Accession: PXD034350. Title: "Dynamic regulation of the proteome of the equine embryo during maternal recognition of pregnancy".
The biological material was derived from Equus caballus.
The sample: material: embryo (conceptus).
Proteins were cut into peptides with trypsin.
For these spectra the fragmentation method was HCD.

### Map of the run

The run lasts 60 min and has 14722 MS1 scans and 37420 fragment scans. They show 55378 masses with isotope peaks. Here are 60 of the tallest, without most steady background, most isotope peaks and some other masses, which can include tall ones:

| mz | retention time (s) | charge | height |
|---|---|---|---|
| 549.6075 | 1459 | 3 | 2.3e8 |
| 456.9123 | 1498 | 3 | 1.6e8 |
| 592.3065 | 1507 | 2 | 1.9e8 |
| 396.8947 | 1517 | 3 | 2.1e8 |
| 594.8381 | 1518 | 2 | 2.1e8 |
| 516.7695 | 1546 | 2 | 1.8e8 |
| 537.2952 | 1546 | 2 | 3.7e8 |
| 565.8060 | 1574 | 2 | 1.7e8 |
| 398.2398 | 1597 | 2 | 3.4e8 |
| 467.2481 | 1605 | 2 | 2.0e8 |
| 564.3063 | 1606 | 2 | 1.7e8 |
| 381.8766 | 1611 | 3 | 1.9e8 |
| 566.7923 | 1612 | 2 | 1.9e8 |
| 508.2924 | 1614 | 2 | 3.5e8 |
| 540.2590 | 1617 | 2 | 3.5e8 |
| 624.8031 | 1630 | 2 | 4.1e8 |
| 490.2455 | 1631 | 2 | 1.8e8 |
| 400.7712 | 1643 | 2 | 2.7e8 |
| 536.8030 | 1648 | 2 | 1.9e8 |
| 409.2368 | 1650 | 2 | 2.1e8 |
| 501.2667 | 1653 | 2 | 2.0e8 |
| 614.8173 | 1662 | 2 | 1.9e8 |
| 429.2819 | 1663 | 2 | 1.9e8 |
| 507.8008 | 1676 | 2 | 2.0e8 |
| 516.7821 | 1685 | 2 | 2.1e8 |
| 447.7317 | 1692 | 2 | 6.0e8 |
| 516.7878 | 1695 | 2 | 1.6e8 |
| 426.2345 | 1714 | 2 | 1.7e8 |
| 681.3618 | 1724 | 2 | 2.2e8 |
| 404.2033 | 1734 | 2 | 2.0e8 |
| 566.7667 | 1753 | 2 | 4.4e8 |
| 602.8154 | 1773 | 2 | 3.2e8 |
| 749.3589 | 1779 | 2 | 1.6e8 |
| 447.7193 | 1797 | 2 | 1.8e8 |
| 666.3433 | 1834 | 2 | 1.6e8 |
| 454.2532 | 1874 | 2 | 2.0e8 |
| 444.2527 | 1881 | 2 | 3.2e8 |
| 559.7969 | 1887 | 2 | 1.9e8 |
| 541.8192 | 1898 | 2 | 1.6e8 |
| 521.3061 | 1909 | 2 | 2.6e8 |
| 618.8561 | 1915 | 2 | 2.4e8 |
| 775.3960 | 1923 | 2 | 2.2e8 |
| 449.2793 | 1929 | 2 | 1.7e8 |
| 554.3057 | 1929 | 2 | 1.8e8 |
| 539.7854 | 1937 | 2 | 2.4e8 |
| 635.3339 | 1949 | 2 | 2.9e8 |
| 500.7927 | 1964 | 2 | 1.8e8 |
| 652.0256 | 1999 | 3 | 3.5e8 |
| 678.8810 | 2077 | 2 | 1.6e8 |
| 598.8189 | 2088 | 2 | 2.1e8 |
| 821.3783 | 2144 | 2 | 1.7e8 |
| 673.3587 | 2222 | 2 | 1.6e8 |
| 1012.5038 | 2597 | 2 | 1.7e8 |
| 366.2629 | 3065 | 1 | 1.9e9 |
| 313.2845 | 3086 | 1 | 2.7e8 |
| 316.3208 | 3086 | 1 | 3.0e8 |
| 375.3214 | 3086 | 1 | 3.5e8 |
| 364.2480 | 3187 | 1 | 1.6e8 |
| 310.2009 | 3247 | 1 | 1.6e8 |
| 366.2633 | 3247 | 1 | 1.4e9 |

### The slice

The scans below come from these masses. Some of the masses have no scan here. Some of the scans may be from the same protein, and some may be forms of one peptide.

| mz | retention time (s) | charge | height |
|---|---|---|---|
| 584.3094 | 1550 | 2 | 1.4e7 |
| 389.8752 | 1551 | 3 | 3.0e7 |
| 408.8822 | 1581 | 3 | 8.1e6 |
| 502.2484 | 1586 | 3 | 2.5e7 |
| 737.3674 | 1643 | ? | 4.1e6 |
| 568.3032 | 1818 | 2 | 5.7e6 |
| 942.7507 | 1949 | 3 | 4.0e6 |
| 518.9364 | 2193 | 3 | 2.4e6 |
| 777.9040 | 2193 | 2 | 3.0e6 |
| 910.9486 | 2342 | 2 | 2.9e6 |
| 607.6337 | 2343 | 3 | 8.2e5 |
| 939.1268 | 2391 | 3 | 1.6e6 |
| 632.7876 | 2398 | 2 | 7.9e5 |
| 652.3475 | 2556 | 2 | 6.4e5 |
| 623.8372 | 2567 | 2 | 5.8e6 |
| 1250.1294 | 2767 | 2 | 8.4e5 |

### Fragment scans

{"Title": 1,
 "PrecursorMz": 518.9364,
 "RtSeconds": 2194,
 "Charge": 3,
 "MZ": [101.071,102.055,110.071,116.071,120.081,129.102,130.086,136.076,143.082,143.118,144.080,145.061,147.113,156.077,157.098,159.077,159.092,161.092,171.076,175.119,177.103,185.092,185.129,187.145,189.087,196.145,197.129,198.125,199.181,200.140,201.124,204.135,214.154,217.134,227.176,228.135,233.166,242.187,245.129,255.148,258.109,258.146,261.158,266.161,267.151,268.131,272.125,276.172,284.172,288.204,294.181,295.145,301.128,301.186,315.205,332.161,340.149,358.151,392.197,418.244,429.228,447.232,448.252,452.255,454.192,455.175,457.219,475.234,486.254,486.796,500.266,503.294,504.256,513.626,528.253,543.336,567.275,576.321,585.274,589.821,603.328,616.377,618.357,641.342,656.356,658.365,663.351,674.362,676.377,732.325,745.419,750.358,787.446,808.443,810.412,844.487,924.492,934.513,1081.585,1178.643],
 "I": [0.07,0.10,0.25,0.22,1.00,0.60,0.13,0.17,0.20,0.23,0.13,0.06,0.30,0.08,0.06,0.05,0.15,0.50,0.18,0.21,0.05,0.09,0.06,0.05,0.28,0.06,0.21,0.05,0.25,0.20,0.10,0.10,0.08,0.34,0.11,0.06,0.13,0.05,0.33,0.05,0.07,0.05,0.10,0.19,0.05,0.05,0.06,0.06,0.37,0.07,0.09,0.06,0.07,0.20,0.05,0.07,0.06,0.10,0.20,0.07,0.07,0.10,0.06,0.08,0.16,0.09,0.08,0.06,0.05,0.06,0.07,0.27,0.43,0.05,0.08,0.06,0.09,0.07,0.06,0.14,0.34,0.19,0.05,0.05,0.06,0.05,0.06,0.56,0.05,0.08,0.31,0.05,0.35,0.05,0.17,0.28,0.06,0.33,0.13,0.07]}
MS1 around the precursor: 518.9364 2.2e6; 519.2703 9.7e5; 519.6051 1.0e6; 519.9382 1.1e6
Best hit: TSTSPFFLAVGYHK, probability 99%
Peak labels:
120.08 → F immonium
129.10 → y1-18
674.36 → y6
161.09 → a2
504.26 → y4
284.17 → y2
787.45 → y7
603.33 → y5
934.51 → y8
147.11 → y1
189.09 → b2
110.07 → H immonium
392.20 → internal-PFF
266.16 → y2-18
171.08 → b2-18
136.08 → Y immonium
589.82 → y10^2
1081.59 → y9
130.09 → y1-17
358.15 → internal-GYH
447.23 → y3
457.22 → internal-VGYH
332.16 → internal-SPF
576.32 → internal-PFFLA
429.23 → y3-18
1178.64 → y10
272.13 → b3-18
228.14 → internal-AVG

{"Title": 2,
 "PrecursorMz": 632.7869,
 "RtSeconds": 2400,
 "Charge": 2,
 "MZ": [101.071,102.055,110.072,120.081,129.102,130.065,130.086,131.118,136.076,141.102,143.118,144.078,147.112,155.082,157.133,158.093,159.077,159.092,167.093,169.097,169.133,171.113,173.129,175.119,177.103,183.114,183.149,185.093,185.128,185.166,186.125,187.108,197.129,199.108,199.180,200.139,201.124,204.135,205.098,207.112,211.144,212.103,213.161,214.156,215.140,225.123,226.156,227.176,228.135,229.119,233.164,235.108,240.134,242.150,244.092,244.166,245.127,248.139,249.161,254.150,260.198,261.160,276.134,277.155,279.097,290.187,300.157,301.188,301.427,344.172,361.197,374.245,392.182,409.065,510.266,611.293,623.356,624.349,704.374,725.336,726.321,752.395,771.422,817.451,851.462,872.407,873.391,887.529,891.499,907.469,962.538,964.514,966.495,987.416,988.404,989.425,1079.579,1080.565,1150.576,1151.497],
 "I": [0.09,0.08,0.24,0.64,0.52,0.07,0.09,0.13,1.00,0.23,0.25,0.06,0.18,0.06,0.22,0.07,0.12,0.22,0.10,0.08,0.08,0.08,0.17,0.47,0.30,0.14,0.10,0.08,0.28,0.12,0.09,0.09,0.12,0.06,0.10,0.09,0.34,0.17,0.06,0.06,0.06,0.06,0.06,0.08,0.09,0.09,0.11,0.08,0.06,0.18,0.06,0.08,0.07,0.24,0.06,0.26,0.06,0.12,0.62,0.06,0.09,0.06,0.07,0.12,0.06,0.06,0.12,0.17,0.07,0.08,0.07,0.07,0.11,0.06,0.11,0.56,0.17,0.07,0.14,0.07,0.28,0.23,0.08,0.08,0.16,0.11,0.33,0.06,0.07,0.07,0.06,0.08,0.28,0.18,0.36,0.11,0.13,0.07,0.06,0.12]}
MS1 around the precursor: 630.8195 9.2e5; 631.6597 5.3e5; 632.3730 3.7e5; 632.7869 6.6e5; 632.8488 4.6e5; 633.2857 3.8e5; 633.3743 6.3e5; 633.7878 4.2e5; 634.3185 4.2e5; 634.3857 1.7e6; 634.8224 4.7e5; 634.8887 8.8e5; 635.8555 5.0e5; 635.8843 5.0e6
Best hit: LYDFN(deam)SYWR, probability 99%
Peak labels:
136.08 → Y immonium
120.08 → F immonium
249.16 → a2
611.29 → y4
175.12 → y1
988.40 → y7
873.39 → y6
726.32 → y5
159.09 → W immonium
277.16 → b2
392.18 → b3
344.17 → y2-17
158.09 → y1-17
361.20 → y2

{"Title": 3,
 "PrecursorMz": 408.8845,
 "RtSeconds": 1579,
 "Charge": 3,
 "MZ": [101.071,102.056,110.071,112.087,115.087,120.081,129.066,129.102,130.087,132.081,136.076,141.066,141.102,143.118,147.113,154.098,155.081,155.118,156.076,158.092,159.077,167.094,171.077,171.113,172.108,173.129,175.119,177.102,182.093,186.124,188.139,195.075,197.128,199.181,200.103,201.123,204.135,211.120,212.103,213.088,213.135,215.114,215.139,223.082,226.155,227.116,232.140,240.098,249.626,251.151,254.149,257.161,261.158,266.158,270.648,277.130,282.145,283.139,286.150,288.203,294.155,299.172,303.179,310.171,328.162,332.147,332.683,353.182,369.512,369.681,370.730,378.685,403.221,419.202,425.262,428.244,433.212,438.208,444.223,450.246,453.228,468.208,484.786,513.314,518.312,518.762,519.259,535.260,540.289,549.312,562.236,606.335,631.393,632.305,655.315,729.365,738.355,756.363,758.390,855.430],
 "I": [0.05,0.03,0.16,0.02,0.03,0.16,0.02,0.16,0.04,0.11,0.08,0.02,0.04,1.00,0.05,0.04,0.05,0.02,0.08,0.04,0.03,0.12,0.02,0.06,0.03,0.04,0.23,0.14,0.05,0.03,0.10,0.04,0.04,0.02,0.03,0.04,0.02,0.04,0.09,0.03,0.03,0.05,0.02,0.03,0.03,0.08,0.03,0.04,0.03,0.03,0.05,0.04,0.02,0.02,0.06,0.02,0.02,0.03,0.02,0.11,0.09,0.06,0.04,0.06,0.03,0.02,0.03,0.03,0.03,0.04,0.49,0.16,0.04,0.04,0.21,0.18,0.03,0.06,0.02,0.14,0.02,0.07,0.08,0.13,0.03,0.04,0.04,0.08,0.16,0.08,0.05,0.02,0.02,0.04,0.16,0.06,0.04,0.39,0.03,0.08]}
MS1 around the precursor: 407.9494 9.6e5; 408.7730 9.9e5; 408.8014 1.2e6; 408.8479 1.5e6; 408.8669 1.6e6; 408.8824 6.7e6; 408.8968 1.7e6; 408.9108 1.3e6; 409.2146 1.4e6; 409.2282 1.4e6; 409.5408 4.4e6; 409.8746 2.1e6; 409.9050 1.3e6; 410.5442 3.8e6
Best hit: (cam)-LQAVTDDHIR, probability 85%
Peak labels:
143.12 → a1
756.36 → y6
175.12 → y1
425.26 → y3
540.29 → y4
655.32 → y5
110.07 → H immonium
378.69 → y6^2
288.20 → y2
855.43 → y7
171.11 → b1
270.65 → y4^2
299.17 → b2
101.07 → Q immonium
519.26 → y9-17^2
369.68 → y6-18^2
738.36 → y6-18
518.76 → y9-18^2
158.09 → y1-17
201.12 → internal-VT
173.13 → internal-VT-28
172.11 → internal-QA-28
251.15 → internal-HI
328.16 → y5^2
353.18 → b3-17
213.14 → y3^2
200.10 → internal-QA
282.15 → b2-17
112.09 → R-17 immonium

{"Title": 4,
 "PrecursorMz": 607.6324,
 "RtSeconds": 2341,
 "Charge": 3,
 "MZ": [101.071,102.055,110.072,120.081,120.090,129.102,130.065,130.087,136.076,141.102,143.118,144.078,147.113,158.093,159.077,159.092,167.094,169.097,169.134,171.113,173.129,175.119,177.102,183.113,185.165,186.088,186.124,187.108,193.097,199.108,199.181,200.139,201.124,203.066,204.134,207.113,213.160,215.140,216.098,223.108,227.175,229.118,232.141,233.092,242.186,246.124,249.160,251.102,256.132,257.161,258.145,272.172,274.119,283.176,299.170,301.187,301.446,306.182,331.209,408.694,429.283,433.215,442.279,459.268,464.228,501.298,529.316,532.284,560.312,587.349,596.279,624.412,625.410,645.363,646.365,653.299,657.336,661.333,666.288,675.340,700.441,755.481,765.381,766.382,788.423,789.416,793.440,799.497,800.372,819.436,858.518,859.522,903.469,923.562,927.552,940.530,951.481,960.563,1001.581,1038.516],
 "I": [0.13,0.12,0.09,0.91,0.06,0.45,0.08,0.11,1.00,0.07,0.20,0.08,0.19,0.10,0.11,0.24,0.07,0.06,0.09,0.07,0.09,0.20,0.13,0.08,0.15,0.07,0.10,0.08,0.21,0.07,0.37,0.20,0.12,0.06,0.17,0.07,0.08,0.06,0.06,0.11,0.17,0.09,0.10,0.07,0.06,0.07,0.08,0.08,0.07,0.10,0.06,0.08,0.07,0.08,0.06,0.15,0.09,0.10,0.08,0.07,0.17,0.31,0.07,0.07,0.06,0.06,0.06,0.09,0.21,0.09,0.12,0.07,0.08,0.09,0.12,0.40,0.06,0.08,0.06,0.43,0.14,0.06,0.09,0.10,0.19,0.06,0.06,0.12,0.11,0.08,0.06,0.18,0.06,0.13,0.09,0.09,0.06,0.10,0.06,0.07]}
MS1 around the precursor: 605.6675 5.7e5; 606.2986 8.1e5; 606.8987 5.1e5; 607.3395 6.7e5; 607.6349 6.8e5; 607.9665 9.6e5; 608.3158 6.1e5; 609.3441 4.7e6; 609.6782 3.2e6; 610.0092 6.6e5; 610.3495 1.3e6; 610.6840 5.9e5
Best hit: QSYFASVSYLDTQVGR, probability 99%
Peak labels:
136.08 → Y immonium
120.08 → F immonium
675.34 → y6
560.31 → y5
175.12 → y1
788.42 → y7
101.07 → a1
232.14 → y2
158.09 → y1-17
331.21 → y3
459.27 → y4
1038.52 → y9
666.29 → b6-18
657.34 → y6-18
258.15 → internal-ASV
216.10 → b2
951.48 → y8

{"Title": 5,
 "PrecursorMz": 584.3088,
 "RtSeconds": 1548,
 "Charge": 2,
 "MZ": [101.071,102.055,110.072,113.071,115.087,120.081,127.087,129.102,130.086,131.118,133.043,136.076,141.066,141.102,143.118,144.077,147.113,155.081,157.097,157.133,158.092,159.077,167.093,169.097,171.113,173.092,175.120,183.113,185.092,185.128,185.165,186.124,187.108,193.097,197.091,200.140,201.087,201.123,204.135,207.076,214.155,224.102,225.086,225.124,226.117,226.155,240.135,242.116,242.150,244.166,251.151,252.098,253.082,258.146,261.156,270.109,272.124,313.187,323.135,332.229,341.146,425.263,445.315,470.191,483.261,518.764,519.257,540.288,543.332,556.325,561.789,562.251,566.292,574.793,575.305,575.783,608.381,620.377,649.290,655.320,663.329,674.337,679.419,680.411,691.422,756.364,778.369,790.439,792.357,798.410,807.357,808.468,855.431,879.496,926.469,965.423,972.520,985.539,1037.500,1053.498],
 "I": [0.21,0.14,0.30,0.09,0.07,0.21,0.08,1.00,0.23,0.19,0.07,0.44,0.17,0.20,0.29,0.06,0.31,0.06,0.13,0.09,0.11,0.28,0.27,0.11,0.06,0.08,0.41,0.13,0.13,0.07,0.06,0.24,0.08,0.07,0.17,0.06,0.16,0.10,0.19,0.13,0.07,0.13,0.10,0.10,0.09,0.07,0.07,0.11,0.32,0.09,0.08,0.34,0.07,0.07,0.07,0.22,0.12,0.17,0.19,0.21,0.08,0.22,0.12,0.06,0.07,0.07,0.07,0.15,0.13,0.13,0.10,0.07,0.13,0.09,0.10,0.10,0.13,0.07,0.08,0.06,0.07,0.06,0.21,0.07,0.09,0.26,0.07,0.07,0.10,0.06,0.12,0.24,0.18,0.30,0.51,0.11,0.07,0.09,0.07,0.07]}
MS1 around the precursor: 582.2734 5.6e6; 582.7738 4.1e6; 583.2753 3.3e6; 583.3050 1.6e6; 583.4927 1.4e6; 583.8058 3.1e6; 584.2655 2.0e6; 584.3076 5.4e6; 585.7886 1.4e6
Relative to scan 3, this peptide measures about 57.03 Da lighter. The peaks in common include scan 3's y1, y3, y4, y5, y6 and y7. Shifted by that mass: that scan's b2 to 242.15.
Best hit: LQAVTDDHIR, probability 99%
Peak labels:
926.47 → y8
175.12 → y1
242.15 → b2
110.07 → H immonium
756.36 → y6
425.26 → y3
101.07 → Q immonium
855.43 → y7
313.19 → b3
540.29 → y4
158.09 → y1-17
225.12 → b2-17
575.31 → precursor-18^2
214.16 → a2
518.76 → y9-18^2
519.26 → y9-17^2
1037.50 → y9-17
655.32 → y5

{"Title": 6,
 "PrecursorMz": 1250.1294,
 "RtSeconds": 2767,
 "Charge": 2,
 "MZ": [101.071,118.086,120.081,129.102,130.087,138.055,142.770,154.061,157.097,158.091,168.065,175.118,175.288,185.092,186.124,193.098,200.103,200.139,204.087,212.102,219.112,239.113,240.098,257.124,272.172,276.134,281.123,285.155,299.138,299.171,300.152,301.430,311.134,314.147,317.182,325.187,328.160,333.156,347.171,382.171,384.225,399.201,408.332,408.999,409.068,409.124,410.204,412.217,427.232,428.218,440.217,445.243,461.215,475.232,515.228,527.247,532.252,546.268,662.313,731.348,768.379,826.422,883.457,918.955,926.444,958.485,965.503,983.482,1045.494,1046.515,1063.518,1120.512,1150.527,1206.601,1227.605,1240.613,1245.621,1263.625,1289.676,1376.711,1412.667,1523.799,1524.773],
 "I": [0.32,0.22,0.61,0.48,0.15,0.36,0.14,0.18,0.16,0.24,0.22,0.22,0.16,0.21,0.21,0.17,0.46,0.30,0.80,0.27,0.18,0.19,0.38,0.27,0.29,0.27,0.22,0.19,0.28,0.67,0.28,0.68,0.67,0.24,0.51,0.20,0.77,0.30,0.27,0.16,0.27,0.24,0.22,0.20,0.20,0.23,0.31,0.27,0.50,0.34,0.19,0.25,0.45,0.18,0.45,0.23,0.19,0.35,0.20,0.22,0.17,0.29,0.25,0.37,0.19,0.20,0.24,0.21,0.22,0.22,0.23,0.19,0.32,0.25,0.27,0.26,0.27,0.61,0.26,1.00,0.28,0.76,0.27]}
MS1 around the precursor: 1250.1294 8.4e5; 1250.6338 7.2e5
Best hit: SPNIDQLASHSLLFQNAFAQQAV, probability 99%
Peak labels:
1376.71 → b13
328.16 → internal-AQQ
1523.80 → b14
299.17 → y3-18
120.08 → F immonium
1263.63 → b12
317.18 → y3
427.23 → y4-18
461.22 → internal-FQNA
918.96 → b17^2
428.22 → y4-17
1150.53 → b11
101.07 → Q immonium
333.16 → internal-NAF
826.42 → b15^2
299.14 → b3
300.15 → y3-17
347.17 → internal-FAQ
1245.62 → b12-18
384.23 → a4
412.22 → b4
1206.60 → y22^2
883.46 → b16^2
445.24 → y4
314.15 → internal-QNA
399.20 → internal-AQQA
527.25 → b5
1063.52 → b10
118.09 → y1
1045.49 → b10-18
281.12 → b3-18
983.48 → b18-18^2
185.09 → b2
325.19 → internal-PNI
926.44 → b9
475.23 → internal-FAQQ
768.38 → b7
157.10 → a2

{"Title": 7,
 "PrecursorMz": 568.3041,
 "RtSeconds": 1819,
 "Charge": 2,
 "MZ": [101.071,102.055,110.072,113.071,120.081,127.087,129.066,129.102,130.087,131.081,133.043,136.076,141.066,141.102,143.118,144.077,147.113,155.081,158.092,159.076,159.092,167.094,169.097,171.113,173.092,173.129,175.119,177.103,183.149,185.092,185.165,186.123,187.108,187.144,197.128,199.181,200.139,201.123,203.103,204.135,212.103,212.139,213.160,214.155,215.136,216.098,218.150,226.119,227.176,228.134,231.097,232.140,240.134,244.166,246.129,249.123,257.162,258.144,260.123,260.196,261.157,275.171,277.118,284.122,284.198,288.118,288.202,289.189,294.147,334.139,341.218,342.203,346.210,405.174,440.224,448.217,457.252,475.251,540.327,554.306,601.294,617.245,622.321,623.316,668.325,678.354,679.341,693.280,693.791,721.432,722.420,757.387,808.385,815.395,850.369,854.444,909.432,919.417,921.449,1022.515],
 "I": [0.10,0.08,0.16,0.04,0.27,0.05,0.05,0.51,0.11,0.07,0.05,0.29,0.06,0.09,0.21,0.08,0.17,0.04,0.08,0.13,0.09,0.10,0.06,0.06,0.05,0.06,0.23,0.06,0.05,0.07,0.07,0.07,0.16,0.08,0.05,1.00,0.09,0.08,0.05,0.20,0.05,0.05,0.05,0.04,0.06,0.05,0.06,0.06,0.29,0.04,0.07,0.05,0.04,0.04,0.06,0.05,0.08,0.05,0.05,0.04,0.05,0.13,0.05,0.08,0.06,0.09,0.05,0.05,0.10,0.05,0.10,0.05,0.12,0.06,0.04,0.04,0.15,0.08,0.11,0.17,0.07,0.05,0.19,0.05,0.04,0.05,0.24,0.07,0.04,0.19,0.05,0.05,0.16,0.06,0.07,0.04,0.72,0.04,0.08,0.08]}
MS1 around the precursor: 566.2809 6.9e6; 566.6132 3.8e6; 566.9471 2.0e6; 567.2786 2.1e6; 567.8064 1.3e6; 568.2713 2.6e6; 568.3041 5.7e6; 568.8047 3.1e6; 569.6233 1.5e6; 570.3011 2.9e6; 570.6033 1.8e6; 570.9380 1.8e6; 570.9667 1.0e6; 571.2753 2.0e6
Best hit: IITEGFE(cam)AAK, probability 40%; IITEGFEAAK(cam), probability 20%
Localization is not certain.
Peak labels, taking the likeliest candidate:
199.18 → a2
909.43 → y8
129.10 → y1-18
227.18 → b2
120.08 → F immonium
679.34 → y6
622.32 → y5
147.11 → y1
808.39 → y7
130.09 → y1-17
288.12 → internal-TEG
200.14 → y2-18
201.12 → y2-17
1022.52 → y9
102.06 → E immonium
475.25 → y4
218.15 → y2
405.17 → internal-FE(cam)A
289.19 → y3
334.14 → internal-EGF

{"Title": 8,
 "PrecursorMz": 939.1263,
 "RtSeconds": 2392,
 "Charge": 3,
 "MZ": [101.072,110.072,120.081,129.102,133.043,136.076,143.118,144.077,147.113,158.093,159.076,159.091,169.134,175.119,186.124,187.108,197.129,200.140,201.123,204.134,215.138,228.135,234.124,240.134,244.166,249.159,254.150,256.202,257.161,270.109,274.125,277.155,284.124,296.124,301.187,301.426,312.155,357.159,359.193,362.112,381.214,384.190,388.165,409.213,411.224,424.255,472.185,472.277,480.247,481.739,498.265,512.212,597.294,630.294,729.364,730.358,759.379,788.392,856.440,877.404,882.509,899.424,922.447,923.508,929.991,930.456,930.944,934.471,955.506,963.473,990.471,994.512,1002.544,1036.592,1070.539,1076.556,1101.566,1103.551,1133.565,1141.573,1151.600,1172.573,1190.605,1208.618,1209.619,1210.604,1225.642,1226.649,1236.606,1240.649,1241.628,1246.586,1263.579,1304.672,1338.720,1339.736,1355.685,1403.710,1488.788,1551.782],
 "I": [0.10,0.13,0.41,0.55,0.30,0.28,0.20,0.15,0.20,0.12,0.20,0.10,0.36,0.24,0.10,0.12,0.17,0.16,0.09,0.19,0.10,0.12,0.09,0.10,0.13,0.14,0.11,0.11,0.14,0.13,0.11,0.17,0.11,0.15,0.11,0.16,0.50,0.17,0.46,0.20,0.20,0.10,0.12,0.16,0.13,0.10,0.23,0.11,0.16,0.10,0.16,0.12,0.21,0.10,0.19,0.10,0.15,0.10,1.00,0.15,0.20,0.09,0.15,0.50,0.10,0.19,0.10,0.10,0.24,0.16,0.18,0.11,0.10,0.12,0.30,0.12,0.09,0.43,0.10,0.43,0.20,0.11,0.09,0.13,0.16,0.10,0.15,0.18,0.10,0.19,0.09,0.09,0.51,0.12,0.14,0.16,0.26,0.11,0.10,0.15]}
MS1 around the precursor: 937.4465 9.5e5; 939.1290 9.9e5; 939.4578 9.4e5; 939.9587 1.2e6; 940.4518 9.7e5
Best hit: GPDGDLHANLLC(cam)PVDVADVPEGTLPDK as its M+1 isotope, probability 99%
Peak labels:
856.44 → y8
129.10 → y1-18
1263.58 → b12
312.16 → internal-PVD
359.19 → y3
1103.55 → b11
1141.57 → y11
133.04 → C(cam) immonium
1070.54 → y10
1355.69 → y13
955.51 → y9
472.19 → internal-C(cam)PVD
147.11 → y1
1240.65 → y12
990.47 → b10
357.16 → internal-C(cam)PV
1551.78 → y15
759.38 → y7
411.22 → internal-PVDV
110.07 → H immonium
270.11 → b3
284.12 → internal-PEG
472.28 → y4
730.36 → b14^2

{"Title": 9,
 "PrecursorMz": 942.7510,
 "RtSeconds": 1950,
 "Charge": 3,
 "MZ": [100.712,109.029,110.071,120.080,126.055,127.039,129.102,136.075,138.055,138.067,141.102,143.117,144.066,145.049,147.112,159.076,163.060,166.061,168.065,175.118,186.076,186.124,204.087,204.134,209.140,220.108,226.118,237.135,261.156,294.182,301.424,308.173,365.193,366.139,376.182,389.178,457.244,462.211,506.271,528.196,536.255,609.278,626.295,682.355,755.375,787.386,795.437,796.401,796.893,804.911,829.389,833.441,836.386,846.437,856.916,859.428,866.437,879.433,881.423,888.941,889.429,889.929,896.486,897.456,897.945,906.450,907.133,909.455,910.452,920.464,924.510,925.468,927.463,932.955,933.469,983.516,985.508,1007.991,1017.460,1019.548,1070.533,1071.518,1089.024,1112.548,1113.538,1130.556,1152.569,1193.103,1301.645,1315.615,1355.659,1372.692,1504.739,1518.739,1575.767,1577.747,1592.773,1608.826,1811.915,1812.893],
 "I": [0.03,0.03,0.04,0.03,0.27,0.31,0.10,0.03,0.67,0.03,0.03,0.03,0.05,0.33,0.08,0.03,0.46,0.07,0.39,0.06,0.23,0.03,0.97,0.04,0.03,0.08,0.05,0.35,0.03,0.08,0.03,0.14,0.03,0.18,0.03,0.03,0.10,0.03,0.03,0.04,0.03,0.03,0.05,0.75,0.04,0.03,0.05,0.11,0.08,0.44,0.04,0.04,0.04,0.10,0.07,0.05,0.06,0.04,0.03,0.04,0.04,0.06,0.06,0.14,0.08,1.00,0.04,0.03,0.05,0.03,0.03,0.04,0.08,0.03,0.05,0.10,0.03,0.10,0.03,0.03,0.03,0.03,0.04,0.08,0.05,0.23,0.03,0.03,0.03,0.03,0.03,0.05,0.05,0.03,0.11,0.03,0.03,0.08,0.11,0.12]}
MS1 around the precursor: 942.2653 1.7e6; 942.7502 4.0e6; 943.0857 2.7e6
Best hit: VHAGN(HexNAc2Hex5)FSTIPQYFK as its M+1 isotope, probability 90%
Peak labels:
906.45 → Y1^2
204.09 → HexNAc
682.36 → y5
138.06 → HexNAc fragment
804.91 → Y0^2
168.07 → HexNAc-2H2O
237.14 → b2
186.08 → HexNAc-H2O
366.14 → HexHexNAc
308.17 → b3
1811.92 → Y1
983.52 → y8
129.10 → y1-18
457.24 → y3
1007.99 → Y2^2
294.18 → y2
147.11 → y1
1608.83 → Y0
927.46 → b9
896.49 → y7
226.12 → internal-PQ
626.30 → b6
1372.69 → y12
144.07 → HexNAc fragment
795.44 → y6
910.45 → b9-17
1089.02 → Y3^2
528.20 → Hex2HexNAc
755.38 → y13^2
110.07 → H immonium
136.08 → Y immonium
609.28 → b6-17
1301.65 → y11
909.46 → b9-18
209.14 → a2
1355.66 → y12-17
389.18 → internal-PQY
120.08 → F immonium
365.19 → b4
462.21 → b5-17
1152.57 → b11

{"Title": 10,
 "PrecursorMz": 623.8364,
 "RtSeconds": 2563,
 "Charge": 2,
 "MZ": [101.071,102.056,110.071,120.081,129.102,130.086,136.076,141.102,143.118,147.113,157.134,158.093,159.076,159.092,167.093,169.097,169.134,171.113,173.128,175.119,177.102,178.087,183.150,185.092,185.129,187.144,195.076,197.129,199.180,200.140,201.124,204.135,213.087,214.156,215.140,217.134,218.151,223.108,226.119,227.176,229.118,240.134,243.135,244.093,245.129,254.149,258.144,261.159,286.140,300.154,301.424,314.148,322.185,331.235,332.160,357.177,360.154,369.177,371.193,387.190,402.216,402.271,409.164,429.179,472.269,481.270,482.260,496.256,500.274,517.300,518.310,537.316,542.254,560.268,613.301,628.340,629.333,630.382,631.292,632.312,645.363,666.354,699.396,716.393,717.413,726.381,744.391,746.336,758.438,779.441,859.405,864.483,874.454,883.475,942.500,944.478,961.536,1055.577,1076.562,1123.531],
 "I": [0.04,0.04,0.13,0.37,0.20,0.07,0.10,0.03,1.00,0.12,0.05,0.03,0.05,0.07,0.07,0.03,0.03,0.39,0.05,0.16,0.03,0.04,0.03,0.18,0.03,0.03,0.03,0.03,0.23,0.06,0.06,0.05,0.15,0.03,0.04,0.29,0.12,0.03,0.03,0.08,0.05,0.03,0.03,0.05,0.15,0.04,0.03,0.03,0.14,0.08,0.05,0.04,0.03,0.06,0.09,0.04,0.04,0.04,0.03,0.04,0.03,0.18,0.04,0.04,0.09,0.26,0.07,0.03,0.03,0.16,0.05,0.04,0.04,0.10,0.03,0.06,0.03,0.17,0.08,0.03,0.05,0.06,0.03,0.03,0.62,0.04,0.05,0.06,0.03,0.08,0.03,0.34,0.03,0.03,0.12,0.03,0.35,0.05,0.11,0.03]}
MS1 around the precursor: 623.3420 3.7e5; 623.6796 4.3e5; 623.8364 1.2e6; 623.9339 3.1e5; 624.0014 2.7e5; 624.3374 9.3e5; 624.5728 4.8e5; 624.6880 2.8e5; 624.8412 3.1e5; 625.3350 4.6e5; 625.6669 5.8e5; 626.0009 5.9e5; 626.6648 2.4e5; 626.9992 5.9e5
Best hit: GIDPFSLDALAK, probability 99%
Peak labels:
143.12 → a2
717.41 → y7
171.11 → b2
120.08 → F immonium
961.54 → y9
864.48 → y8
217.13 → internal-PF-28
481.27 → y9^2
129.10 → y1-18
185.09 → internal-DP-28
402.27 → y4
630.38 → y6
517.30 → y5
213.09 → internal-DP
245.13 → internal-PF
286.14 → b3
147.11 → y1
218.15 → y2
1076.56 → y10
560.27 → internal-PFSLD
332.16 → internal-PFS
472.27 → y9-18^2
300.15 → internal-LDA
130.09 → y1-17
331.24 → y3
200.14 → y2-18
201.12 → y2-17
157.13 → internal-AL-28
229.12 → internal-ID
387.19 → internal-SLDA
360.15 → internal-DPF
314.15 → internal-PFS-18
500.27 → y5-17
185.13 → internal-AL
371.19 → internal-DALA
258.14 → a3

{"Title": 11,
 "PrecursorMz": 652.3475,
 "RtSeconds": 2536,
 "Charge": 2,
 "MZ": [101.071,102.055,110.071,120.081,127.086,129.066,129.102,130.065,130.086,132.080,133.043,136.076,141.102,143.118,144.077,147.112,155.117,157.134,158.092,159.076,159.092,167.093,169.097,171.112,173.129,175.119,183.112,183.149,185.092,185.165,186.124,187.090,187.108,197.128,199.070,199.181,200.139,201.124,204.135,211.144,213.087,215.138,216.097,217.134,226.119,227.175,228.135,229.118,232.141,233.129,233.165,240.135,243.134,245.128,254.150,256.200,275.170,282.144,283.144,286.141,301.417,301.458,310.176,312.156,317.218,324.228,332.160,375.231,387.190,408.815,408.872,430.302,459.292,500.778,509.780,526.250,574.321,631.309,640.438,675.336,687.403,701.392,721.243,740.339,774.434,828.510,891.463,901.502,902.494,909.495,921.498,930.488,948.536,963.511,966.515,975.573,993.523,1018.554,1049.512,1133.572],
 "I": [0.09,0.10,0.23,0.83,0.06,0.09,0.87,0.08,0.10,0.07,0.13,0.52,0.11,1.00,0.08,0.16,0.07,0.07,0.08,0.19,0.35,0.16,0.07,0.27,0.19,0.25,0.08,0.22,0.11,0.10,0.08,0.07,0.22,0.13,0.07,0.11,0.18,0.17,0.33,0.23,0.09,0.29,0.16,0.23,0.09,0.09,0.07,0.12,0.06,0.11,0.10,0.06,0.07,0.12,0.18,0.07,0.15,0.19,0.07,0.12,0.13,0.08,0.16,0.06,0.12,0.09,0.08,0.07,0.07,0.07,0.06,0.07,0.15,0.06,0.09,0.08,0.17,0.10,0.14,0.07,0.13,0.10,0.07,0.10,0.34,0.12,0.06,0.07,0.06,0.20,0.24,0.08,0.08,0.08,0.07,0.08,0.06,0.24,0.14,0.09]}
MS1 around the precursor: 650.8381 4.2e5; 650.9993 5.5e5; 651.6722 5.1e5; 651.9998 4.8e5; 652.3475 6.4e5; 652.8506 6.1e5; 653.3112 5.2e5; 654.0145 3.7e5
Best hit: unknown

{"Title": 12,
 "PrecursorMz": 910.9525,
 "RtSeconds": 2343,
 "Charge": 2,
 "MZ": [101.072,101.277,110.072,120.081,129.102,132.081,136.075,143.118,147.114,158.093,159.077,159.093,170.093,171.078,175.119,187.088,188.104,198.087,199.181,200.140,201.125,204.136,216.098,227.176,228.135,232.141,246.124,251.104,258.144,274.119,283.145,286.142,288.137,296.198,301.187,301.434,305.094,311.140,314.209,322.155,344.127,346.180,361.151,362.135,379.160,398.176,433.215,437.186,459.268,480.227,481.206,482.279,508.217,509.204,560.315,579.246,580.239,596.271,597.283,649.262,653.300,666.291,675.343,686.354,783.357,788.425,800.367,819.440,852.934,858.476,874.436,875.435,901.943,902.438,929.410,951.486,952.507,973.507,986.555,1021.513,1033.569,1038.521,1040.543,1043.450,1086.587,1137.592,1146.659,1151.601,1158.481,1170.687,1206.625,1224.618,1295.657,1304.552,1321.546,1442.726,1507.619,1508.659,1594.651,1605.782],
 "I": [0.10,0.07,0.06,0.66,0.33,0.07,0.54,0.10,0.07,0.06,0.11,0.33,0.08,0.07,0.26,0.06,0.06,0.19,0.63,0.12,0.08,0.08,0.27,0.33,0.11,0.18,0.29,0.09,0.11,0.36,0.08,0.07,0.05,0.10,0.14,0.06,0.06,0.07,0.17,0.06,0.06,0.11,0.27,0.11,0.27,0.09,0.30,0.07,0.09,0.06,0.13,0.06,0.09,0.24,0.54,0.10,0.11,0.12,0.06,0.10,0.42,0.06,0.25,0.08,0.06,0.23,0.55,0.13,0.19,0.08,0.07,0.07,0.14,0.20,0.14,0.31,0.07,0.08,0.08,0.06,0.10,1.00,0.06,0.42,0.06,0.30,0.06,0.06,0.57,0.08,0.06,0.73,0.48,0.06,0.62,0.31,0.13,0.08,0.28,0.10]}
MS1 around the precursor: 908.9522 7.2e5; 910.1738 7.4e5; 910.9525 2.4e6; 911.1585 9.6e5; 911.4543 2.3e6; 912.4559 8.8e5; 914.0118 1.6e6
The same neutral mass as scan 4, at another charge and at about the same time. Recurring here: scan 4's y1, y2, y4, y5, y6, y7, y8 and y9.
Best hit: QSYFASVSYLDTQVGR, probability 90%
Peak labels:
1038.52 → y9
1224.62 → y11
120.08 → F immonium
136.08 → Y immonium
560.32 → y5
1295.66 → y12
1442.73 → y13
951.49 → y8
1137.59 → y10
379.16 → b3
216.10 → b2
361.15 → b3-18
175.12 → y1
675.34 → y6
509.20 → b4-17
788.43 → y7
902.44 → precursor-17^2
198.09 → b2-18
232.14 → y2
901.94 → precursor-18^2
200.14 → internal-QV-28
362.14 → b3-17
228.14 → internal-QV
580.24 → b5-17
258.14 → internal-ASV
159.08 → internal-AS
101.07 → a1
1605.78 → y14
508.22 → b4-18
459.27 → y4
251.10 → internal-SY
283.15 → internal-YF-28
311.14 → internal-YF
666.29 → b6-18
1206.63 → y11-18
158.09 → y1-17
783.36 → b7
188.10 → a2

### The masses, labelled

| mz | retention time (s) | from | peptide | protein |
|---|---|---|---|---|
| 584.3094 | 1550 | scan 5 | LQAVTDDHIR | BLVRB |
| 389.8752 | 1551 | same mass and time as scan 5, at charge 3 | LQAVTDDHIR | BLVRB |
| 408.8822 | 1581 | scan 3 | (cam)-LQAVTDDHIR | BLVRB |
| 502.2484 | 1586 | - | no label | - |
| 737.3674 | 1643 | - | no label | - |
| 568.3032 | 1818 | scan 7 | IITEGFE(cam)AAK (only a guess) | CCT6A, if the peptide is right |
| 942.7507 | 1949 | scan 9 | VHAGN(HexNAc2Hex5)FSTIPQYFK as its M+1 isotope | IDS |
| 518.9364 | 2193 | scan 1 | TSTSPFFLAVGYHK | IDS |
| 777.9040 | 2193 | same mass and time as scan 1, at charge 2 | TSTSPFFLAVGYHK | IDS |
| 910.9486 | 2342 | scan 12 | QSYFASVSYLDTQVGR | IDS |
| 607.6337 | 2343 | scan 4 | QSYFASVSYLDTQVGR | IDS |
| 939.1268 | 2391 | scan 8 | GPDGDLHANLLC(cam)PVDVADVPEGTLPDK as its M+1 isotope | IDS |
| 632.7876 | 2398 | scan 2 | LYDFN(deam)SYWR | IDS |
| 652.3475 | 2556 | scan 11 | no label | - |
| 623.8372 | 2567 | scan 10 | GIDPFSLDALAK | CCT6A |
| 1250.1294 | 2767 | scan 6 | SPNIDQLASHSLLFQNAFAQQAV | IDS |

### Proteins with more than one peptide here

- Scans 1, 2, 4, 6, 8, 9 and 12: 6 peptides of Iduronate 2-sulfatase (IDS, A0A3Q2I943). These scans cover residues 59-81, 100-122, 171-197, 212-225 and 296-311 of its 548 residues.